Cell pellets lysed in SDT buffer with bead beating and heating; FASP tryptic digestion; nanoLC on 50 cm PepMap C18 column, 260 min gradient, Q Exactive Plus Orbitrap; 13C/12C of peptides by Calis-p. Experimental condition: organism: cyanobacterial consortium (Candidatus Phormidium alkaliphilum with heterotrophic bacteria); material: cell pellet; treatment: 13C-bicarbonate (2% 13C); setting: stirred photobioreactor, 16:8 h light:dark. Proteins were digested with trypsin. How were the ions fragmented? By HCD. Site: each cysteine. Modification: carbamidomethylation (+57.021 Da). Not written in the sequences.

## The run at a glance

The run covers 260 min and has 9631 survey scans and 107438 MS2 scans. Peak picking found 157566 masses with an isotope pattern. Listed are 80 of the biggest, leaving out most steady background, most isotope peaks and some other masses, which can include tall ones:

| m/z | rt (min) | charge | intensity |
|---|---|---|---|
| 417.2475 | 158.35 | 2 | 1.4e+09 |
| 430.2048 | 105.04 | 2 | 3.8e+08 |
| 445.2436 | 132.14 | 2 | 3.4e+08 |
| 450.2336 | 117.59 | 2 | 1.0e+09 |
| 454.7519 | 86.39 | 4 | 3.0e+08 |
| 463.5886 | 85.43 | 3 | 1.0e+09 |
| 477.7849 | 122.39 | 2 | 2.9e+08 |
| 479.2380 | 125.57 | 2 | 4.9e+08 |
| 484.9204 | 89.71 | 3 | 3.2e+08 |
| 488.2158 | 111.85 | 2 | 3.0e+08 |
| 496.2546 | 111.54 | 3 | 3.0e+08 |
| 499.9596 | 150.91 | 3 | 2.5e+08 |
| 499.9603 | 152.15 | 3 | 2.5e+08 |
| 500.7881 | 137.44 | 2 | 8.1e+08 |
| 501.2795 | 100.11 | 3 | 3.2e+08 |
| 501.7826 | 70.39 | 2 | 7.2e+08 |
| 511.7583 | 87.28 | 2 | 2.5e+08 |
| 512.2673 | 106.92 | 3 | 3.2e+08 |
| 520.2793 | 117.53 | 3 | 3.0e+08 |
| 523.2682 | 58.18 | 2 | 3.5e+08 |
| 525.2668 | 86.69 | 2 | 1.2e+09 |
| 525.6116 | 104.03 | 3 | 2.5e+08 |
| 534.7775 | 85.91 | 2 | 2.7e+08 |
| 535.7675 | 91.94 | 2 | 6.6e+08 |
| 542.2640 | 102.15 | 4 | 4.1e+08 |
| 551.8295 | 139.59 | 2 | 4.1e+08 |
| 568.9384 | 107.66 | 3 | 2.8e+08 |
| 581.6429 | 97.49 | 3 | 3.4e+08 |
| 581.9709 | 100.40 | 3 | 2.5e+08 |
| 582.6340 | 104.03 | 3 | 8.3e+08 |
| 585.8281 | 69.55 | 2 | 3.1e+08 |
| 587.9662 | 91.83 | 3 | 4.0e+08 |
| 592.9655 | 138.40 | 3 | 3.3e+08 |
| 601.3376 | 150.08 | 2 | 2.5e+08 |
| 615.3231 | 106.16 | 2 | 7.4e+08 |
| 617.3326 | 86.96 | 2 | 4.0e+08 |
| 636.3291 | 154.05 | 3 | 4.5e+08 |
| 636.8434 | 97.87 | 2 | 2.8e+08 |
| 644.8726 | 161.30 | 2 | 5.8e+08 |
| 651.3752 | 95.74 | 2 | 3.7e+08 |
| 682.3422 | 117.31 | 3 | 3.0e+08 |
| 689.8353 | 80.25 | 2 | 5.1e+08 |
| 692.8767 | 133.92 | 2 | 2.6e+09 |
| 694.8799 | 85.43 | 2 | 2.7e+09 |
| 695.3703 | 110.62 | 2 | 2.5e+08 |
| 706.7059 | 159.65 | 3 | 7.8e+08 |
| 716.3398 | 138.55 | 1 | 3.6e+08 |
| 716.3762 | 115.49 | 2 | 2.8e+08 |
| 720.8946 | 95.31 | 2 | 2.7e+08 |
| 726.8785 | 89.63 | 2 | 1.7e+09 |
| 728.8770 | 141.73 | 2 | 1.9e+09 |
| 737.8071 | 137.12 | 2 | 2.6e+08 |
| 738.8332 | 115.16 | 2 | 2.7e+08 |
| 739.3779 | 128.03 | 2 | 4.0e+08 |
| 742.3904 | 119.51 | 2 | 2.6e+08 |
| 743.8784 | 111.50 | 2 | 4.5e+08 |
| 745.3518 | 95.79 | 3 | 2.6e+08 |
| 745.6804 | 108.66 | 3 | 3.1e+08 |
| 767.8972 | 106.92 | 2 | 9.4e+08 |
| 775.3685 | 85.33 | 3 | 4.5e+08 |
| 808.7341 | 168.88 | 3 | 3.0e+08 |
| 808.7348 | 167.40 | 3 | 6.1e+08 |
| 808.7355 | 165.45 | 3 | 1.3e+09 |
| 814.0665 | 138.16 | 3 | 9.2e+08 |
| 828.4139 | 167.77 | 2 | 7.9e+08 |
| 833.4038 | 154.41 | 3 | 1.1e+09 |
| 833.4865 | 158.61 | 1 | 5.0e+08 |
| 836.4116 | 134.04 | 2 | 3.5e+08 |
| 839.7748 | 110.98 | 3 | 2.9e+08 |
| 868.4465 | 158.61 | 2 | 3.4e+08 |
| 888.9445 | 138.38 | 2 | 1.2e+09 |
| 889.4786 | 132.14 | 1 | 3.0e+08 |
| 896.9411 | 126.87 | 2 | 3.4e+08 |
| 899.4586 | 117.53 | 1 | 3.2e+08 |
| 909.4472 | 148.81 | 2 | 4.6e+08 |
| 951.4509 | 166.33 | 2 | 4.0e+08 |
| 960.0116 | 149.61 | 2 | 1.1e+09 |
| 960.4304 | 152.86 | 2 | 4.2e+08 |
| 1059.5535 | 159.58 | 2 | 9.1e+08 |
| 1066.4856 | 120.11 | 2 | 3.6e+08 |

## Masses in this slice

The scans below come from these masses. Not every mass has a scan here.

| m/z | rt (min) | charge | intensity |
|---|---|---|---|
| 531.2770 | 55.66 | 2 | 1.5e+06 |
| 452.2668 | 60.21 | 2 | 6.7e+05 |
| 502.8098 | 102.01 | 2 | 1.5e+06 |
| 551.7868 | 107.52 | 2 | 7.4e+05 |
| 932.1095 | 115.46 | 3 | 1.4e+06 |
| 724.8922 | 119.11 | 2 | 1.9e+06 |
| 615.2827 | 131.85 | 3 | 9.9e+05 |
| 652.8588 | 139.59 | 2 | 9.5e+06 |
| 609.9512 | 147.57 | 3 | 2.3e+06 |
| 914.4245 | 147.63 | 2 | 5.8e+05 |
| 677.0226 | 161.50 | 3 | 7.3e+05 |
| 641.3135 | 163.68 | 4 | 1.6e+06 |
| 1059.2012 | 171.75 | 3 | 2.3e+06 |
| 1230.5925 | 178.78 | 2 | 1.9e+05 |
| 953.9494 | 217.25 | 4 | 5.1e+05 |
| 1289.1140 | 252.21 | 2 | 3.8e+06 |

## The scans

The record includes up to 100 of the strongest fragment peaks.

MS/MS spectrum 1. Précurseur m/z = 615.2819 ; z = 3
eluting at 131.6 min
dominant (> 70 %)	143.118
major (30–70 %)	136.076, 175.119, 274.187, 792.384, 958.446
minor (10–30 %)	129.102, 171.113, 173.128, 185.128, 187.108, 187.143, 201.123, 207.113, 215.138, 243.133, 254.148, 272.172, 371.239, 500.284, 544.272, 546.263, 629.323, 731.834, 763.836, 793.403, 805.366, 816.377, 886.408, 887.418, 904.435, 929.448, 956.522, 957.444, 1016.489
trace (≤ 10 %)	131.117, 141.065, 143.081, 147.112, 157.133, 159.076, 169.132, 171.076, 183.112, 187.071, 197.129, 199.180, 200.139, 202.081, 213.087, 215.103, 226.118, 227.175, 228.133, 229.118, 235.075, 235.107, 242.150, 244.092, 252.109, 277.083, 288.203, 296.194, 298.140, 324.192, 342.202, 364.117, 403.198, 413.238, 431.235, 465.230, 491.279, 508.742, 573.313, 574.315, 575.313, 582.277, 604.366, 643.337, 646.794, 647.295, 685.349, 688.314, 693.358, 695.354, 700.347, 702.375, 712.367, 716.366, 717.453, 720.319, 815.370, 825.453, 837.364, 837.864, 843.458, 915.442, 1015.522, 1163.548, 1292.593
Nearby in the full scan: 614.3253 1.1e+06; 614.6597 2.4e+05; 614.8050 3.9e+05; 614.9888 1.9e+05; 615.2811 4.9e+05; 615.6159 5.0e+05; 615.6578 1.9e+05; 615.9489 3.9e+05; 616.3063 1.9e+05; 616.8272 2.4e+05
Possible sequences:
#1 GIFSM(ox)EFSHYEEVPR, very strong
Fragment ions: 136.076 immonium Y, 143.118 a(2), 171.113 b(2), 175.119 y(1), 272.172 y(2), 364.117 int(SM(ox)E), 371.239 y(3), 465.230 y(7)(2+), 500.284 y(4), 508.742 y(8)(2+), 582.277 y(9)(2+), 629.323 y(5), 646.794 y(10)(2+), 688.314 y(11)-CH4SO(2+), 720.319 y(11)(2+), 731.834 y(12)-CH4SO(2+), 763.836 y(12)(2+), 792.384 y(6), 805.366 y(13)-CH4SO(2+), 837.364 y(13)(2+), 929.448 y(7), 1016.489 y(8), 1163.548 y(9), 1292.593 y(10)

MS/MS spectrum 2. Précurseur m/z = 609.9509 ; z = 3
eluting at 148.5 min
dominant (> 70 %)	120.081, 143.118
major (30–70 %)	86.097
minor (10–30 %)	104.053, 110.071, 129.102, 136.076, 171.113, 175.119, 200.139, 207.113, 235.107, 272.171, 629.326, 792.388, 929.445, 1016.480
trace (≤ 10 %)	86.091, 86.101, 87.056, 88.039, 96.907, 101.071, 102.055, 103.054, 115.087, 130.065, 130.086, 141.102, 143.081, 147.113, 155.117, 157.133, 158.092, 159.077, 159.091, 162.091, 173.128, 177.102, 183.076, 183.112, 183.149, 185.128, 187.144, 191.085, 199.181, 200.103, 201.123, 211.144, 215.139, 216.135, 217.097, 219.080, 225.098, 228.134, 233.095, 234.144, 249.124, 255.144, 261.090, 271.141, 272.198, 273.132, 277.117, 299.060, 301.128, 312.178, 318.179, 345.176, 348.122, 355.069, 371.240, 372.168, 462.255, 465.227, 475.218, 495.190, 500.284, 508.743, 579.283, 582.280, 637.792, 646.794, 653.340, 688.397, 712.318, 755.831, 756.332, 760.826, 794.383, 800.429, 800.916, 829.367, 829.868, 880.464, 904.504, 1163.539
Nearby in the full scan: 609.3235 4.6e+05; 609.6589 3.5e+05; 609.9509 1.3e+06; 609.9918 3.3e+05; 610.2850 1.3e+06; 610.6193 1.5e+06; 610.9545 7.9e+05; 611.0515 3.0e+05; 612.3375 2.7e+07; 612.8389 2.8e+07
Compared with scan 1, this peptide measures about 15.99 Da lighter. The peaks in common include that scan's y(6), y(7), y(7)(2+), y(8), y(8)(2+), y(9), y(9)(2+) and y(10)(2+). Shifted by that mass, divided by the ion's charge: scan 1's y(11)(2+) to 712.318, y(12)(2+) to 755.831, y(13)(2+) to 829.367.
Possible sequences:
#1 GIFSMEFSHYEEVPR, very strong
Fragment ions: 86.097 immonium L/I, 102.055 immonium E, 104.053 immonium M, 110.071 immonium H, 120.081 immonium F, 136.076 immonium Y, 143.118 a(2), 158.092 y(1)-NH3, 171.113 b(2), 175.119 y(1), 191.085 int(SM-CO), 207.113 int(FS-CO), 217.097 int(FS-H2O), 219.080 int(SM), 225.098 int(SH), 233.095 int(ME-CO), 235.107 int(FS), 249.124 int(EF-CO), 255.144 y(2)-NH3, 261.090 int(ME), 272.171 y(2), 273.132 int(HY-CO), 277.117 int(EF), 301.128 int(HY), 318.179 b(3), 348.122 int(SME), 371.240 y(3), 372.168 int(FSH), 465.227 y(7)(2+), 495.190 int(FSME), 500.284 y(4), 508.743 y(8)(2+), 582.280 y(9)(2+), 629.326 y(5), 637.792 y(10)-H2O(2+), 646.794 y(10)(2+), 712.318 y(11)(2+), 755.831 y(12)(2+), 756.332 y(12)(2+) isotope, 792.388 y(6), 829.367 y(13)(2+), 829.868 y(13)(2+) isotope, 929.445 y(7), 1016.480 y(8), 1163.539 y(9)

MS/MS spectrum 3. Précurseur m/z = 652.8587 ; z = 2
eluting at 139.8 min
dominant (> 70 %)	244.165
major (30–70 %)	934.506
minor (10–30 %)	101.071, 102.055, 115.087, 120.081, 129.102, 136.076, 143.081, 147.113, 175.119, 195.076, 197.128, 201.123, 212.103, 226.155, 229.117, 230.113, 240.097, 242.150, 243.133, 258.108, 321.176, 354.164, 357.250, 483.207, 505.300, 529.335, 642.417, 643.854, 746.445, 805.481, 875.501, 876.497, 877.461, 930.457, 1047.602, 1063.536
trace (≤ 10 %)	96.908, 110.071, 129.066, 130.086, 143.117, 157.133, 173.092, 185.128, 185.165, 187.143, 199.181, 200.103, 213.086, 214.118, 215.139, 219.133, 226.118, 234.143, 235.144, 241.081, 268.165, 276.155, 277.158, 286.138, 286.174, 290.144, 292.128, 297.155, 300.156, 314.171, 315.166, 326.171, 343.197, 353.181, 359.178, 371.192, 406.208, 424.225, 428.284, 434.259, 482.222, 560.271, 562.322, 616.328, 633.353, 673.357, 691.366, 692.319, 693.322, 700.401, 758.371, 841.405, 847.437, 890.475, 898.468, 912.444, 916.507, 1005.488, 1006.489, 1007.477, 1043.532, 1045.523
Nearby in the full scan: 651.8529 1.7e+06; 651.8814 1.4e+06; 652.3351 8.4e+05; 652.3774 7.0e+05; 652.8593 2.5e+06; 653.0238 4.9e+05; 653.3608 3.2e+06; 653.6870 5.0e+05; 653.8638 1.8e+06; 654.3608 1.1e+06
Possible sequences:
#1 QELEYLTALPK, very strong
Fragment ions: 101.071 a(1), 102.055 immonium E, 129.102 y(1)-H2O, 130.086 y(1)-NH3, 136.076 immonium Y, 147.113 y(1), 226.155 y(2)-H2O, 230.113 a(2), 240.097 b(2)-H2O, 241.081 b(2)-NH3, 244.165 y(2), 258.108 b(2), 268.165 int(LTA-H2O), 286.174 int(LTA), 343.197 a(3), 353.181 b(3)-H2O, 354.164 b(3)-NH3, 357.250 y(3), 371.192 b(3), 428.284 y(4), 482.222 b(4)-H2O, 483.207 b(4)-NH3, 529.335 y(5), 642.417 y(6), 643.854 parent-H2O(2+), 758.371 b(6)-H2O, 805.481 y(7), 916.507 y(8)-H2O, 930.457 b(8)-H2O, 1043.532 b(9)-H2O, 1047.602 y(9)
Probably mixed in: AAVEGMLQALSSK (2+, m/z 652.85): 143.081 b(2), 234.143 y(2), 242.150 b(3), 321.176 y(3), 434.259 y(4), 505.300 y(5), 633.353 y(6), 934.506 y(9)

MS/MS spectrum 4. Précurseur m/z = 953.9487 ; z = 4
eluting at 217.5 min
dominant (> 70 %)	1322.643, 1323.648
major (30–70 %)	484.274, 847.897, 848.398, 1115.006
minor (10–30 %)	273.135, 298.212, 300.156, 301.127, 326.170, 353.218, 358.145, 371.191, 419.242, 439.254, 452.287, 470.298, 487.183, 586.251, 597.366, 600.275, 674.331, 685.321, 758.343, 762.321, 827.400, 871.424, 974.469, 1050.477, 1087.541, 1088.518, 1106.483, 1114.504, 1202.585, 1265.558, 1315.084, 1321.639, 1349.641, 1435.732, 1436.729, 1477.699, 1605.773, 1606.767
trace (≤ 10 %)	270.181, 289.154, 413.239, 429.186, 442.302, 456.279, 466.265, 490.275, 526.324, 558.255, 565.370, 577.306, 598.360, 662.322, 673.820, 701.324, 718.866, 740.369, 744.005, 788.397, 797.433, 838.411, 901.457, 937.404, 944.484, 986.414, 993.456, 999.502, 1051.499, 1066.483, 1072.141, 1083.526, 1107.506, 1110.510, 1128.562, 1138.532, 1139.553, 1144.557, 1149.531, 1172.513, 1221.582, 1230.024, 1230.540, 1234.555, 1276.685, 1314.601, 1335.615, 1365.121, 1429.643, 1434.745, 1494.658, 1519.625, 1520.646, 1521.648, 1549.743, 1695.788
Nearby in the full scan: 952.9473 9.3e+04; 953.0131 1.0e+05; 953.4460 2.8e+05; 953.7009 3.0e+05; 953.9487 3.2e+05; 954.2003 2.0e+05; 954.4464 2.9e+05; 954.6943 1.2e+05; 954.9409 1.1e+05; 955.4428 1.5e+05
Possible sequences:
#1 ALADLLPEMEVVADDPFSSDPHN(deam)PELMSDEVRDR at M+2, strong
Fragment ions: 270.181 int(VVA), 300.156 int(LAD), 358.145 int(PEM), 371.191 b(4), 413.239 int(LADL), 439.254 int(DLLP), 466.265 b(5)-H2O, 484.274 b(5), 597.366 b(6), 673.820 y(11)(2+), 685.321 int(PEMEVV), 848.398 y(14)(2+), 1066.483 y(18)(2+), 1072.141 y(28)(3+), 1083.526 b(10), 1106.483 y(19)-NH3(2+), 1115.006 y(19)(2+), 1172.513 y(20)(2+), 1230.024 y(21)(2+), 1265.558 y(22)(2+), 1315.084 y(23)(2+), 1494.658 y(26)(2+), 1695.788 y(14)

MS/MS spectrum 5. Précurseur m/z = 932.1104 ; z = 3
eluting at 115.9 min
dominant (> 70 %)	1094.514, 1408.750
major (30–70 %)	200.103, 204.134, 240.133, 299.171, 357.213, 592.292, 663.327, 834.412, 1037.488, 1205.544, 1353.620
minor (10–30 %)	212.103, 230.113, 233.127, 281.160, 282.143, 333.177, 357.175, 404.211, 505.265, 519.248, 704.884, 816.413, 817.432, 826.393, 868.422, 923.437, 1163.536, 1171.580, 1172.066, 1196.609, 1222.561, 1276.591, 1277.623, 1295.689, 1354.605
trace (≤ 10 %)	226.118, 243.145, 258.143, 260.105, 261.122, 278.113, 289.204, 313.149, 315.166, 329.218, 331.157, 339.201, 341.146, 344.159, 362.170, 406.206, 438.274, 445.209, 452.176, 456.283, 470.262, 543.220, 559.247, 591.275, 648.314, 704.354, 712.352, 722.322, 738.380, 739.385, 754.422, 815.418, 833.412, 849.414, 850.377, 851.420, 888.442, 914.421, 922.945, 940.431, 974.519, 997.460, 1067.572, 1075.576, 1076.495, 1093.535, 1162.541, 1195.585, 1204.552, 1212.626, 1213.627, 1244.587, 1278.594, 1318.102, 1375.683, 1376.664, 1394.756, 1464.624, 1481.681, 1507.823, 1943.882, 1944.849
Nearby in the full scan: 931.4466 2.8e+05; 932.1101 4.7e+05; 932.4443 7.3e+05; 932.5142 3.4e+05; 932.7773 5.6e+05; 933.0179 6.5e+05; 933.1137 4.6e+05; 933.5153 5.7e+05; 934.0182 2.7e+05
Possible sequences:
#1 QAVYNKFPYTTQMQGPNYASTAEGK, very strong
Fragment ions: 200.103 b(2), 204.134 y(2), 212.103 int(PN), 230.113 int(TQ), 233.127 int(PY-CO), 243.145 int(NK), 260.105 int(QM), 261.122 int(PY), 278.113 int(YN), 281.160 b(3)-H2O, 282.143 b(3)-NH3, 299.171 b(3), 315.166 y(3)-H2O, 333.177 y(3), 344.159 int(PYT-H2O), 362.170 int(PYT), 404.211 y(4), 406.206 int(YNK), 445.209 b(4)-NH3, 505.265 y(5), 519.248 y(10)(2+), 559.247 b(5)-NH3, 591.275 int(PYTTQ), 592.292 y(6), 648.314 b(11)-H2O(2+), 663.327 y(7), 712.352 b(12)-H2O(2+), 722.322 int(PYTTQM), 826.393 y(8), 834.412 b(7)-NH3, 940.431 y(9), 1037.488 y(10), 1076.495 y(11)-H2O, 1093.535 b(9)-H2O, 1094.514 y(11), 1195.585 b(10)-NH3, 1204.552 y(12)-H2O, 1205.544 y(12)-NH3, 1212.626 b(10), 1222.561 y(12), 1353.620 y(13), 1464.624 y(14)-NH3, 1481.681 y(14), 1943.882 y(18)

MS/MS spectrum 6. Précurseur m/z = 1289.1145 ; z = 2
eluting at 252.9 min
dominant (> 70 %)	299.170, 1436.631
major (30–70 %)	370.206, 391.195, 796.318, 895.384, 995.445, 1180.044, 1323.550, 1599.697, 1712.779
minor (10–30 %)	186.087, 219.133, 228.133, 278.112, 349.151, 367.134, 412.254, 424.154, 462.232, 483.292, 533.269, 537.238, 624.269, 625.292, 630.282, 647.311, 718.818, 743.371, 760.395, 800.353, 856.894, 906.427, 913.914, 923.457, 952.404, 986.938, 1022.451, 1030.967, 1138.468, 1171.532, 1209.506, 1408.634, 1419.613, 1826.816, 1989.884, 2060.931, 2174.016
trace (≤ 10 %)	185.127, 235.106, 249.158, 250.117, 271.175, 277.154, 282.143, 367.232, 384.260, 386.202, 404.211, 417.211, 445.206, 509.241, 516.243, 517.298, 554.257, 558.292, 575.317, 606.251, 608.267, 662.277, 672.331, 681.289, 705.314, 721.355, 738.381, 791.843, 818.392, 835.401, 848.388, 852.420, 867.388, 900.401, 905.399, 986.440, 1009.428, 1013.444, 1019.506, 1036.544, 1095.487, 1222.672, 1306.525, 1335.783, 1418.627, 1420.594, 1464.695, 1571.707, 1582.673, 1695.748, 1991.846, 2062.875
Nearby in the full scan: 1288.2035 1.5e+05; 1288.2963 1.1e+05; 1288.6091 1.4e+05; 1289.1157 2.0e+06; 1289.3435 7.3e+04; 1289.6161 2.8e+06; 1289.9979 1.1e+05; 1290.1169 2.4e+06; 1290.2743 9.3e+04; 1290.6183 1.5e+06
Possible sequences: not identified

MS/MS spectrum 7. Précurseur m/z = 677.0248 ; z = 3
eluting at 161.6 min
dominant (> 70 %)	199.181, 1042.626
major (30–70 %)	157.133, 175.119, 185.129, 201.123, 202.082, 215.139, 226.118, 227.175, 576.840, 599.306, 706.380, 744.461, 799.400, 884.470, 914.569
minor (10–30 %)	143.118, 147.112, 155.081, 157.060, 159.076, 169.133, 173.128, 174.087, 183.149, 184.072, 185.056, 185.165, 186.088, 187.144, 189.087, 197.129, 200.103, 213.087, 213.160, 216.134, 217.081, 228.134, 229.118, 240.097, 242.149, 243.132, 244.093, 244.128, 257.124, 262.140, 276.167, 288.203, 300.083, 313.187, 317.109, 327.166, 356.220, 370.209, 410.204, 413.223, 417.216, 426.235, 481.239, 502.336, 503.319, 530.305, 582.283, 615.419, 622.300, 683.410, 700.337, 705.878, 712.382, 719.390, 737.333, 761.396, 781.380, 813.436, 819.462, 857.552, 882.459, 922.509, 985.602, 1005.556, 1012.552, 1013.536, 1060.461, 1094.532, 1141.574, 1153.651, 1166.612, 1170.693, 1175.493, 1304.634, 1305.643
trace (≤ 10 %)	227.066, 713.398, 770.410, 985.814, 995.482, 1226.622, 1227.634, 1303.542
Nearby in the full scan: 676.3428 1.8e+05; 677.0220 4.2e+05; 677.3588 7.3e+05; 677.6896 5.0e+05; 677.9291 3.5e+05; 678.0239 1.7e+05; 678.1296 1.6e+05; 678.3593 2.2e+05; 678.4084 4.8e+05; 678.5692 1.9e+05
Possible sequences:
#1 LLEIANAYEQATLWHTR, very strong
Fragment ions: 175.119 y(1), 199.181 a(2), 227.175 b(2), 257.124 int(ANA), 276.167 y(2), 356.220 b(3), 370.209 int(IANA), 413.223 y(3), 582.283 y(4)-NH3, 599.306 y(4), 712.382 y(5), 813.436 y(6), 884.470 y(7), 1141.574 y(9), 1304.634 y(10), 1305.643 y(10) isotope

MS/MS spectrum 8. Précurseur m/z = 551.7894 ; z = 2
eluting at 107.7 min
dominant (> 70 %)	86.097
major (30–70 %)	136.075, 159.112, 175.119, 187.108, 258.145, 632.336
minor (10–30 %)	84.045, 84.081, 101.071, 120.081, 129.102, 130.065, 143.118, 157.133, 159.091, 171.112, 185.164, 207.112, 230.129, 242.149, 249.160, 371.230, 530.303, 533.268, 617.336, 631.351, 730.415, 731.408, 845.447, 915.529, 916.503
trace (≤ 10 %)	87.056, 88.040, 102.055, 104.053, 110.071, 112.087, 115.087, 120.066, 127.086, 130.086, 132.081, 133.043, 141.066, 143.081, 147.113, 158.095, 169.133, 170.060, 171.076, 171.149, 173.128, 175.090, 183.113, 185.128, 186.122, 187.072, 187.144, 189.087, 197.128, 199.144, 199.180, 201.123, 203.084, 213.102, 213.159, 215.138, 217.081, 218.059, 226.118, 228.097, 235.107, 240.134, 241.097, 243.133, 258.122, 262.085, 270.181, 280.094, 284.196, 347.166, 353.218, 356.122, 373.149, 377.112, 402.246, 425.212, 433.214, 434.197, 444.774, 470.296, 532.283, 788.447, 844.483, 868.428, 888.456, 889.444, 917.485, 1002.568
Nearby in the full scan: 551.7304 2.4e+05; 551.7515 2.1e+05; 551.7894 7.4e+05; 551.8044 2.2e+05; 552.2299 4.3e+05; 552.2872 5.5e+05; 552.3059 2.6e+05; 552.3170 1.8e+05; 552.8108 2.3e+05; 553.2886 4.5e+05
Possible sequences:
#1 WADLSGANLR, strong
Fragment ions: 86.097 immonium L/I, 87.056 immonium N, 88.040 immonium D, 112.087 immonium R-NH3, 158.095 y(1)-NH3, 159.091 immonium W, 175.119 y(1), 230.129 a(2), 240.134 int(LSG-H2O), 258.122 b(2), 258.145 int(LSG), 373.149 b(3), 402.246 y(3), 530.303 y(5), 617.336 y(6), 730.415 y(7), 845.447 y(8)

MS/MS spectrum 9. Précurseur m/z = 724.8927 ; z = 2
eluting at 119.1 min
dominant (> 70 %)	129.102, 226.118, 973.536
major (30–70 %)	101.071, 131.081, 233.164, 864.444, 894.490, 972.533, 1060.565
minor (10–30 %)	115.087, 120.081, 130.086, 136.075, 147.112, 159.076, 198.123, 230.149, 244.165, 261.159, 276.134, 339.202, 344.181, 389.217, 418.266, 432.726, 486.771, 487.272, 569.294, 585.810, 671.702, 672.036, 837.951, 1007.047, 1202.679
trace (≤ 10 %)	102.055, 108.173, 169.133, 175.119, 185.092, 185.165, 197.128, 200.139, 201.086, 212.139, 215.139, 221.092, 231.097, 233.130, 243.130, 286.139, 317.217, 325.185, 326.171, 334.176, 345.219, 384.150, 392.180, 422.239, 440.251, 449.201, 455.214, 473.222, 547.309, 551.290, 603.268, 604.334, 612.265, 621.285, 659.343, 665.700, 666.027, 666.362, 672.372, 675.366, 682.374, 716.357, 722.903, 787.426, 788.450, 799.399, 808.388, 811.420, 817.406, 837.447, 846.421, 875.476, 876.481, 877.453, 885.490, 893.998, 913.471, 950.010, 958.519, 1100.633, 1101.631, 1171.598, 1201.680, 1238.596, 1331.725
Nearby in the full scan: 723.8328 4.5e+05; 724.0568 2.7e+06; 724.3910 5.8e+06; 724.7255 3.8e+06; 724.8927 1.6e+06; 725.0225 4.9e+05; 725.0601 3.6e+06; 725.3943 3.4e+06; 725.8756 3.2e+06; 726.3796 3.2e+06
Possible sequences:
#1 LFQPVPYSTATPK, very strong
Fragment ions: 101.071 immonium Q, 120.081 immonium F, 129.102 y(1)-H2O, 130.086 y(1)-NH3, 136.075 immonium Y, 147.112 y(1), 233.164 a(2), 244.165 y(2), 261.159 b(2), 325.185 int(QPV), 389.217 b(3), 422.239 int(QPVP), 432.726 y(8)(2+), 449.201 int(PYST), 585.810 y(11)-H2O(2+), 604.334 y(6), 621.285 int(PYSTAT), 659.343 y(12)-H2O(2+), 864.444 y(8), 1060.565 y(10), 1171.598 y(11)-NH3

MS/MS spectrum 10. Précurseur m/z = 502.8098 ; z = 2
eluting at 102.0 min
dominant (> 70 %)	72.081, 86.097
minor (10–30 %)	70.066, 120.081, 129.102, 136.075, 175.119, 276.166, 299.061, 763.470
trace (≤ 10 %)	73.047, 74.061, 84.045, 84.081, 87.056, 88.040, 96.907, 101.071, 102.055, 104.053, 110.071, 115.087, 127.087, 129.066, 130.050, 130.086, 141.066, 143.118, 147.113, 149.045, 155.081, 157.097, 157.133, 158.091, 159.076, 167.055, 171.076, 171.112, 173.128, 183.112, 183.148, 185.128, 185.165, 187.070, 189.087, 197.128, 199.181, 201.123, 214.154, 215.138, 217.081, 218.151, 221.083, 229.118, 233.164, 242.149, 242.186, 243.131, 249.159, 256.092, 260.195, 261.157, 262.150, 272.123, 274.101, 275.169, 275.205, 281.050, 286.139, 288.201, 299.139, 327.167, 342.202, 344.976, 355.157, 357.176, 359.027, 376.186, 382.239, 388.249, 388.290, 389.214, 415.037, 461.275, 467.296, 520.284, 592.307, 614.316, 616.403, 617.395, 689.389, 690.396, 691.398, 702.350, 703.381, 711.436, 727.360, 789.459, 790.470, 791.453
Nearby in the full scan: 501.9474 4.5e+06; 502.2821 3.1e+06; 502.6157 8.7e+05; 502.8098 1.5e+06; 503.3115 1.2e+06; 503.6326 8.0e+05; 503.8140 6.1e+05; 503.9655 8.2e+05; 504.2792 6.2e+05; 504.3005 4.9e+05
Possible sequences:
#1 AGIFLDLKK, strong
Fragment ions: 84.081 immonium K-NH3, 86.097 immonium L/I, 88.040 immonium D, 101.071 a(2), 120.081 immonium F, 129.066 b(2), 129.102 y(1)-H2O, 130.086 y(1)-NH3, 147.113 y(1), 214.154 a(3), 242.149 b(3), 275.205 y(2), 342.202 int(LDL), 376.186 int(FLD), 382.239 y(6)(2+), 388.290 y(3), 389.214 b(4), 467.296 y(8)(2+), 616.403 y(5), 763.470 y(6)

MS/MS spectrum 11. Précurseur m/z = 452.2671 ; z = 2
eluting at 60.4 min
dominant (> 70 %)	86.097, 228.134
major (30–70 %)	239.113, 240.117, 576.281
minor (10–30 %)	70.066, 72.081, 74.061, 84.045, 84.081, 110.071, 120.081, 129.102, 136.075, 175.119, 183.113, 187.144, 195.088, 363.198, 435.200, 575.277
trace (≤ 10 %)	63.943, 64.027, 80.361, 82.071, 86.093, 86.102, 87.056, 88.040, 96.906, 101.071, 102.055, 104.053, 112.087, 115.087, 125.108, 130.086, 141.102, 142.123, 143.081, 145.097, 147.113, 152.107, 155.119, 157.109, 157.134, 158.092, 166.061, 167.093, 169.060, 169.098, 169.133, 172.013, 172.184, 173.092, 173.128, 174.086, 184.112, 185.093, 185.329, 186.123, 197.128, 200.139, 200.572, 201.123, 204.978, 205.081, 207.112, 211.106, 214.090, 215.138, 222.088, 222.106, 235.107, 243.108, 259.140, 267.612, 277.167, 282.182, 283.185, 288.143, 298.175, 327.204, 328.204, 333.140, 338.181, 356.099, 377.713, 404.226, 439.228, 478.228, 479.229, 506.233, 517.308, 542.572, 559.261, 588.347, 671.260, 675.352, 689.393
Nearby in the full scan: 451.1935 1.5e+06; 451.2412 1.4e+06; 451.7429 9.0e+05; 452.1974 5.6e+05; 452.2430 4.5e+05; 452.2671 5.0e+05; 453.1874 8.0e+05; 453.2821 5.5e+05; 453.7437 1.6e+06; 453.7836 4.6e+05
Possible sequences:
#1 LTTALQTR, very strong
Fragment ions: 74.061 immonium T, 84.045 immonium Q-NH3, 86.097 immonium L/I, 101.071 immonium Q, 112.087 immonium R-NH3, 157.109 y(1)-H2O, 158.092 y(1)-NH3, 175.119 y(1), 187.144 a(2), 197.128 b(2)-H2O, 215.138 b(2), 259.140 y(2)-NH3, 298.175 b(3)-H2O, 404.226 y(3), 517.308 y(4), 588.347 y(5), 689.393 y(6)

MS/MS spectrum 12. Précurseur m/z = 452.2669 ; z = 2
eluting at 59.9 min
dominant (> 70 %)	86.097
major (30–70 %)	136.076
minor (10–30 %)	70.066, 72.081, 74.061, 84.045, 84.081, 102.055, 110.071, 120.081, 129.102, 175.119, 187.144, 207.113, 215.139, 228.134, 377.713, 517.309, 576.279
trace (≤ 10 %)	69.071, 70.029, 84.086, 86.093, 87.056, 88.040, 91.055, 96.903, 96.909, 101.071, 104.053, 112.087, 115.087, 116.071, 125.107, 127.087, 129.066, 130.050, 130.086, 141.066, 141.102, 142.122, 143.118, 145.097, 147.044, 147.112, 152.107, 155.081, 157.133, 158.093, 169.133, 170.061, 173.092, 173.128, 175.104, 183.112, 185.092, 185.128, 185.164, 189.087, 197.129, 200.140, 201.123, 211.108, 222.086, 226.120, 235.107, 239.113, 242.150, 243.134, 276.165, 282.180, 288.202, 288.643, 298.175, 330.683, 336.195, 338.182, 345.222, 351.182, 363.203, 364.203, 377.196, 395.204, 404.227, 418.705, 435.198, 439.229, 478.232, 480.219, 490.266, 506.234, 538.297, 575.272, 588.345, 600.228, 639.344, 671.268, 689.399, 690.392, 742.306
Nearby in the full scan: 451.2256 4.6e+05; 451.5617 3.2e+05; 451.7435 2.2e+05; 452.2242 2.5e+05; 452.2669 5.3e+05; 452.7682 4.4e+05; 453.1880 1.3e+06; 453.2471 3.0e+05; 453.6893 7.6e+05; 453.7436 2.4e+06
Same precursor as scan 11. Recurring here: scan 11's b(2), y(1), y(3), y(4), y(5) and y(6).
Possible sequences:
#1 LTTALQTR, very strong
Fragment ions: 74.061 immonium T, 84.045 immonium Q-NH3, 86.097 immonium L/I, 101.071 immonium Q, 112.087 immonium R-NH3, 158.093 y(1)-NH3, 175.119 y(1), 187.144 a(2), 197.129 b(2)-H2O, 215.139 b(2), 276.165 y(2), 298.175 b(3)-H2O, 336.195 y(6)-H2O(2+), 404.227 y(3), 517.309 y(4), 588.345 y(5), 689.399 y(6)

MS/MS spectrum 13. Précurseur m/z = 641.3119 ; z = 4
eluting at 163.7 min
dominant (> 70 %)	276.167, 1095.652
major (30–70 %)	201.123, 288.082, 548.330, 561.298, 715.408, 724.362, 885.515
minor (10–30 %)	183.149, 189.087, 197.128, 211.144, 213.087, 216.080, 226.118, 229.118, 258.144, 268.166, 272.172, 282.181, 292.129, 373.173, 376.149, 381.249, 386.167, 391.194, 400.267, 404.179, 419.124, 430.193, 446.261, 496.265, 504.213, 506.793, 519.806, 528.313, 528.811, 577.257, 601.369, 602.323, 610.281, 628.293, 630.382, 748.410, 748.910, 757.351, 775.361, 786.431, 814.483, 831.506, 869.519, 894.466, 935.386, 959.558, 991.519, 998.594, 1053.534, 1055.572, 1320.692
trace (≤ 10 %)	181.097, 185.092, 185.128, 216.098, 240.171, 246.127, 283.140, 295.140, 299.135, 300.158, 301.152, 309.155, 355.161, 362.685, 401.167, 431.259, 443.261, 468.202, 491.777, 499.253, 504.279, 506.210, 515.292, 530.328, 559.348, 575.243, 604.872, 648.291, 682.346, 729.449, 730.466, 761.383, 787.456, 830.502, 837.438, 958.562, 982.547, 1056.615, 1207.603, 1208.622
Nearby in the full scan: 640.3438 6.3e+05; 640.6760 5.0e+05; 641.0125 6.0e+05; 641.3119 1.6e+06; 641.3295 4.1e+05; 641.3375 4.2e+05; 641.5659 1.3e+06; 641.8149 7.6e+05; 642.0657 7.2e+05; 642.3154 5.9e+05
Possible sequences:
#1 DGKEPTFCMGDDIPLAVLSDKPR at M+1, very strong
Fragment ions: 272.172 y(2), 282.181 int(PLA), 283.140 b(3)-H2O, 288.082 int(GDD), 301.152 b(3), 381.249 int(PLAV), 400.267 y(3), 401.167 int(GDDI), 419.124 int(MGDD), 430.193 b(4), 443.261 y(8)(2+), 468.202 b(8)(2+), 506.210 int(PTFC), 515.292 y(4), 548.330 y(10)(2+), 602.323 y(5), 604.872 y(11)(2+), 610.281 b(6)-H2O, 628.293 b(6), 715.408 y(6), 748.410 y(14)(2+), 748.910 y(14)(2+) isotope, 757.351 b(7)-H2O, 775.361 b(7), 814.483 y(7), 885.515 y(8), 935.386 b(8), 998.594 y(9), 1095.652 y(10)

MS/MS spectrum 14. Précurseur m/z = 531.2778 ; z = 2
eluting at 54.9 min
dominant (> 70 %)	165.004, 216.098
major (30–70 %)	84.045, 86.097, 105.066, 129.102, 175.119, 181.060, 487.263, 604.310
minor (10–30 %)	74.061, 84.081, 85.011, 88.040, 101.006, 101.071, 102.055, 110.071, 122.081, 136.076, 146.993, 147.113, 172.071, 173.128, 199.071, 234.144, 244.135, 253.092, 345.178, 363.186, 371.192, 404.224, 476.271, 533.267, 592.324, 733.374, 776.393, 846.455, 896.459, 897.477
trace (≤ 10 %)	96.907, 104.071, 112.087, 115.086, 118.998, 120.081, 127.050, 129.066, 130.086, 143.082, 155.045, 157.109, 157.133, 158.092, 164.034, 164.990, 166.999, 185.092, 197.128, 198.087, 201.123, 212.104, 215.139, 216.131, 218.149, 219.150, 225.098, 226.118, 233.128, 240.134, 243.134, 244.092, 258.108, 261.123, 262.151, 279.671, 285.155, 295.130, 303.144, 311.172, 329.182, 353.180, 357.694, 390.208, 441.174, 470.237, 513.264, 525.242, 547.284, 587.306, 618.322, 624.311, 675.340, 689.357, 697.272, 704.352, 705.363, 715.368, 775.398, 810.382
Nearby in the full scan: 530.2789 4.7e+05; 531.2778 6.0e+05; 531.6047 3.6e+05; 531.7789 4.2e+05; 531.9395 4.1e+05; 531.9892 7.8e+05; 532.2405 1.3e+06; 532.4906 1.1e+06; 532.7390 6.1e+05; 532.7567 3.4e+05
Possible sequences:
#1 SQIEQIESK, very strong
Fragment ions: 84.045 immonium E-H2O, 84.081 immonium K-NH3, 86.097 immonium L/I, 101.071 immonium Q, 102.055 immonium E, 129.102 y(1)-H2O, 130.086 y(1)-NH3, 147.113 y(1), 198.087 b(2)-H2O, 199.071 b(2)-NH3, 216.098 b(2), 216.131 y(2)-H2O, 234.144 y(2), 311.172 b(3)-H2O, 329.182 b(3), 345.178 y(3)-H2O, 353.180 int(QIE-H2O), 363.186 y(3), 371.192 int(QIE), 476.271 y(4), 587.306 y(5)-NH3, 715.368 y(6)-H2O, 733.374 y(6), 846.455 y(7)

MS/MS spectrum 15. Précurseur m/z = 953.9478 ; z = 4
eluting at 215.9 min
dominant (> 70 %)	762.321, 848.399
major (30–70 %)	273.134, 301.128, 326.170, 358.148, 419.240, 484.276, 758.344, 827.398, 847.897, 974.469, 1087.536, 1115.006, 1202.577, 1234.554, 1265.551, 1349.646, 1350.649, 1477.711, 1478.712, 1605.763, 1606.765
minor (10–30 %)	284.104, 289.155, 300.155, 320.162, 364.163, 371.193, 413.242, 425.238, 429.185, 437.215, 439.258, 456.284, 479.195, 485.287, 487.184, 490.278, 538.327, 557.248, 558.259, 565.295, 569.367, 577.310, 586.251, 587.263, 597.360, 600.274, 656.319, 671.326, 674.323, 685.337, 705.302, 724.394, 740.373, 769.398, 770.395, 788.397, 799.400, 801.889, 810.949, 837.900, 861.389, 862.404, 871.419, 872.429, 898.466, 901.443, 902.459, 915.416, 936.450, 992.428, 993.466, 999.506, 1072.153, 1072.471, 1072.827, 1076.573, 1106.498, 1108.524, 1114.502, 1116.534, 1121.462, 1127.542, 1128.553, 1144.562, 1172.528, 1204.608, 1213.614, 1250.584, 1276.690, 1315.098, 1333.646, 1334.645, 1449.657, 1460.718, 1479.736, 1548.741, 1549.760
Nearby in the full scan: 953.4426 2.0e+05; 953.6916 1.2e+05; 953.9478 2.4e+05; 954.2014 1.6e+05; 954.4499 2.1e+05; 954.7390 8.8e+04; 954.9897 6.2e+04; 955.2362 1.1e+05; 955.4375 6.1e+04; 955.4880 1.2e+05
Possible sequences:
#1 ALADLLPEMEVVADDPFSSDPHNPELMSDEVRDR at M+3, weak
Fragment ions: 371.193 b(4), 456.284 a(5), 484.276 b(5), 569.367 a(6), 597.360 b(6), 847.897 y(14)(2+), 848.399 y(14)(2+) isotope, 1114.502 y(19)(2+), 1115.006 y(19)(2+) isotope

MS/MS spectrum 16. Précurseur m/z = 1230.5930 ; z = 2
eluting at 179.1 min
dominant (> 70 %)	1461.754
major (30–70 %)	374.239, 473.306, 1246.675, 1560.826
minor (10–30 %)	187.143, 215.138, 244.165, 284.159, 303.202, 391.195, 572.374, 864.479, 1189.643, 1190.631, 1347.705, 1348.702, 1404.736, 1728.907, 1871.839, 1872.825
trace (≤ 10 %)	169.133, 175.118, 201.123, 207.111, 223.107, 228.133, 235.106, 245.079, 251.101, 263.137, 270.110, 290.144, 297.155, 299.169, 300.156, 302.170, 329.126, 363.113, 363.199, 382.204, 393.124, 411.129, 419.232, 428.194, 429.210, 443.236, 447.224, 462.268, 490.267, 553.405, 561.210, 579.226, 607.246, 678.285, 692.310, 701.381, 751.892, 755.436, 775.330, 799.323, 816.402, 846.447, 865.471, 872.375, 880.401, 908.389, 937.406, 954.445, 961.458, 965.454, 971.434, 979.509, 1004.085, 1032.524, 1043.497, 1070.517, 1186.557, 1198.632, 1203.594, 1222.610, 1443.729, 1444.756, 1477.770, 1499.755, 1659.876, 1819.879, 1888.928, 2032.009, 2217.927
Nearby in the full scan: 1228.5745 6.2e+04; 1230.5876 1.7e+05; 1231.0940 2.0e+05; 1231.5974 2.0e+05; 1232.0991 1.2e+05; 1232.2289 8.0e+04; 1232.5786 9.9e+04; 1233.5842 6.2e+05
Possible sequences: not identified

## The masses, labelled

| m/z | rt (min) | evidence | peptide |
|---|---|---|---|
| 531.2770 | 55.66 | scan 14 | SQIEQIESK |
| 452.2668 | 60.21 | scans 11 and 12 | LTTALQTR |
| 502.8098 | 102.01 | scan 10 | AGIFLDLKK |
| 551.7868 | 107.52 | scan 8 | WADLSGANLR |
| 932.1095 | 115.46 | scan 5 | QAVYNKFPYTTQMQGPNYASTAEGK |
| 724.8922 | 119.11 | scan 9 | LFQPVPYSTATPK |
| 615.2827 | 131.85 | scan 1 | GIFSM(ox)EFSHYEEVPR |
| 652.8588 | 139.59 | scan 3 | QELEYLTALPK |
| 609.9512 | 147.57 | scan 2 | GIFSMEFSHYEEVPR |
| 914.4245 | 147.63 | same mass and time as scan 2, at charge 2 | GIFSMEFSHYEEVPR |
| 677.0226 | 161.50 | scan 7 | LLEIANAYEQATLWHTR |
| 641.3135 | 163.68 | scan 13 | DGKEPTFCMGDDIPLAVLSDKPR at M+1 |
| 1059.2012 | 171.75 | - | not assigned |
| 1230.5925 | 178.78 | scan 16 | not assigned |
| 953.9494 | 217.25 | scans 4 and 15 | ALADLLPEMEVVADDPFSSDPHN(deam)PELMSDEVRDR at M+2 |
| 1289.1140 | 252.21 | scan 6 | not assigned |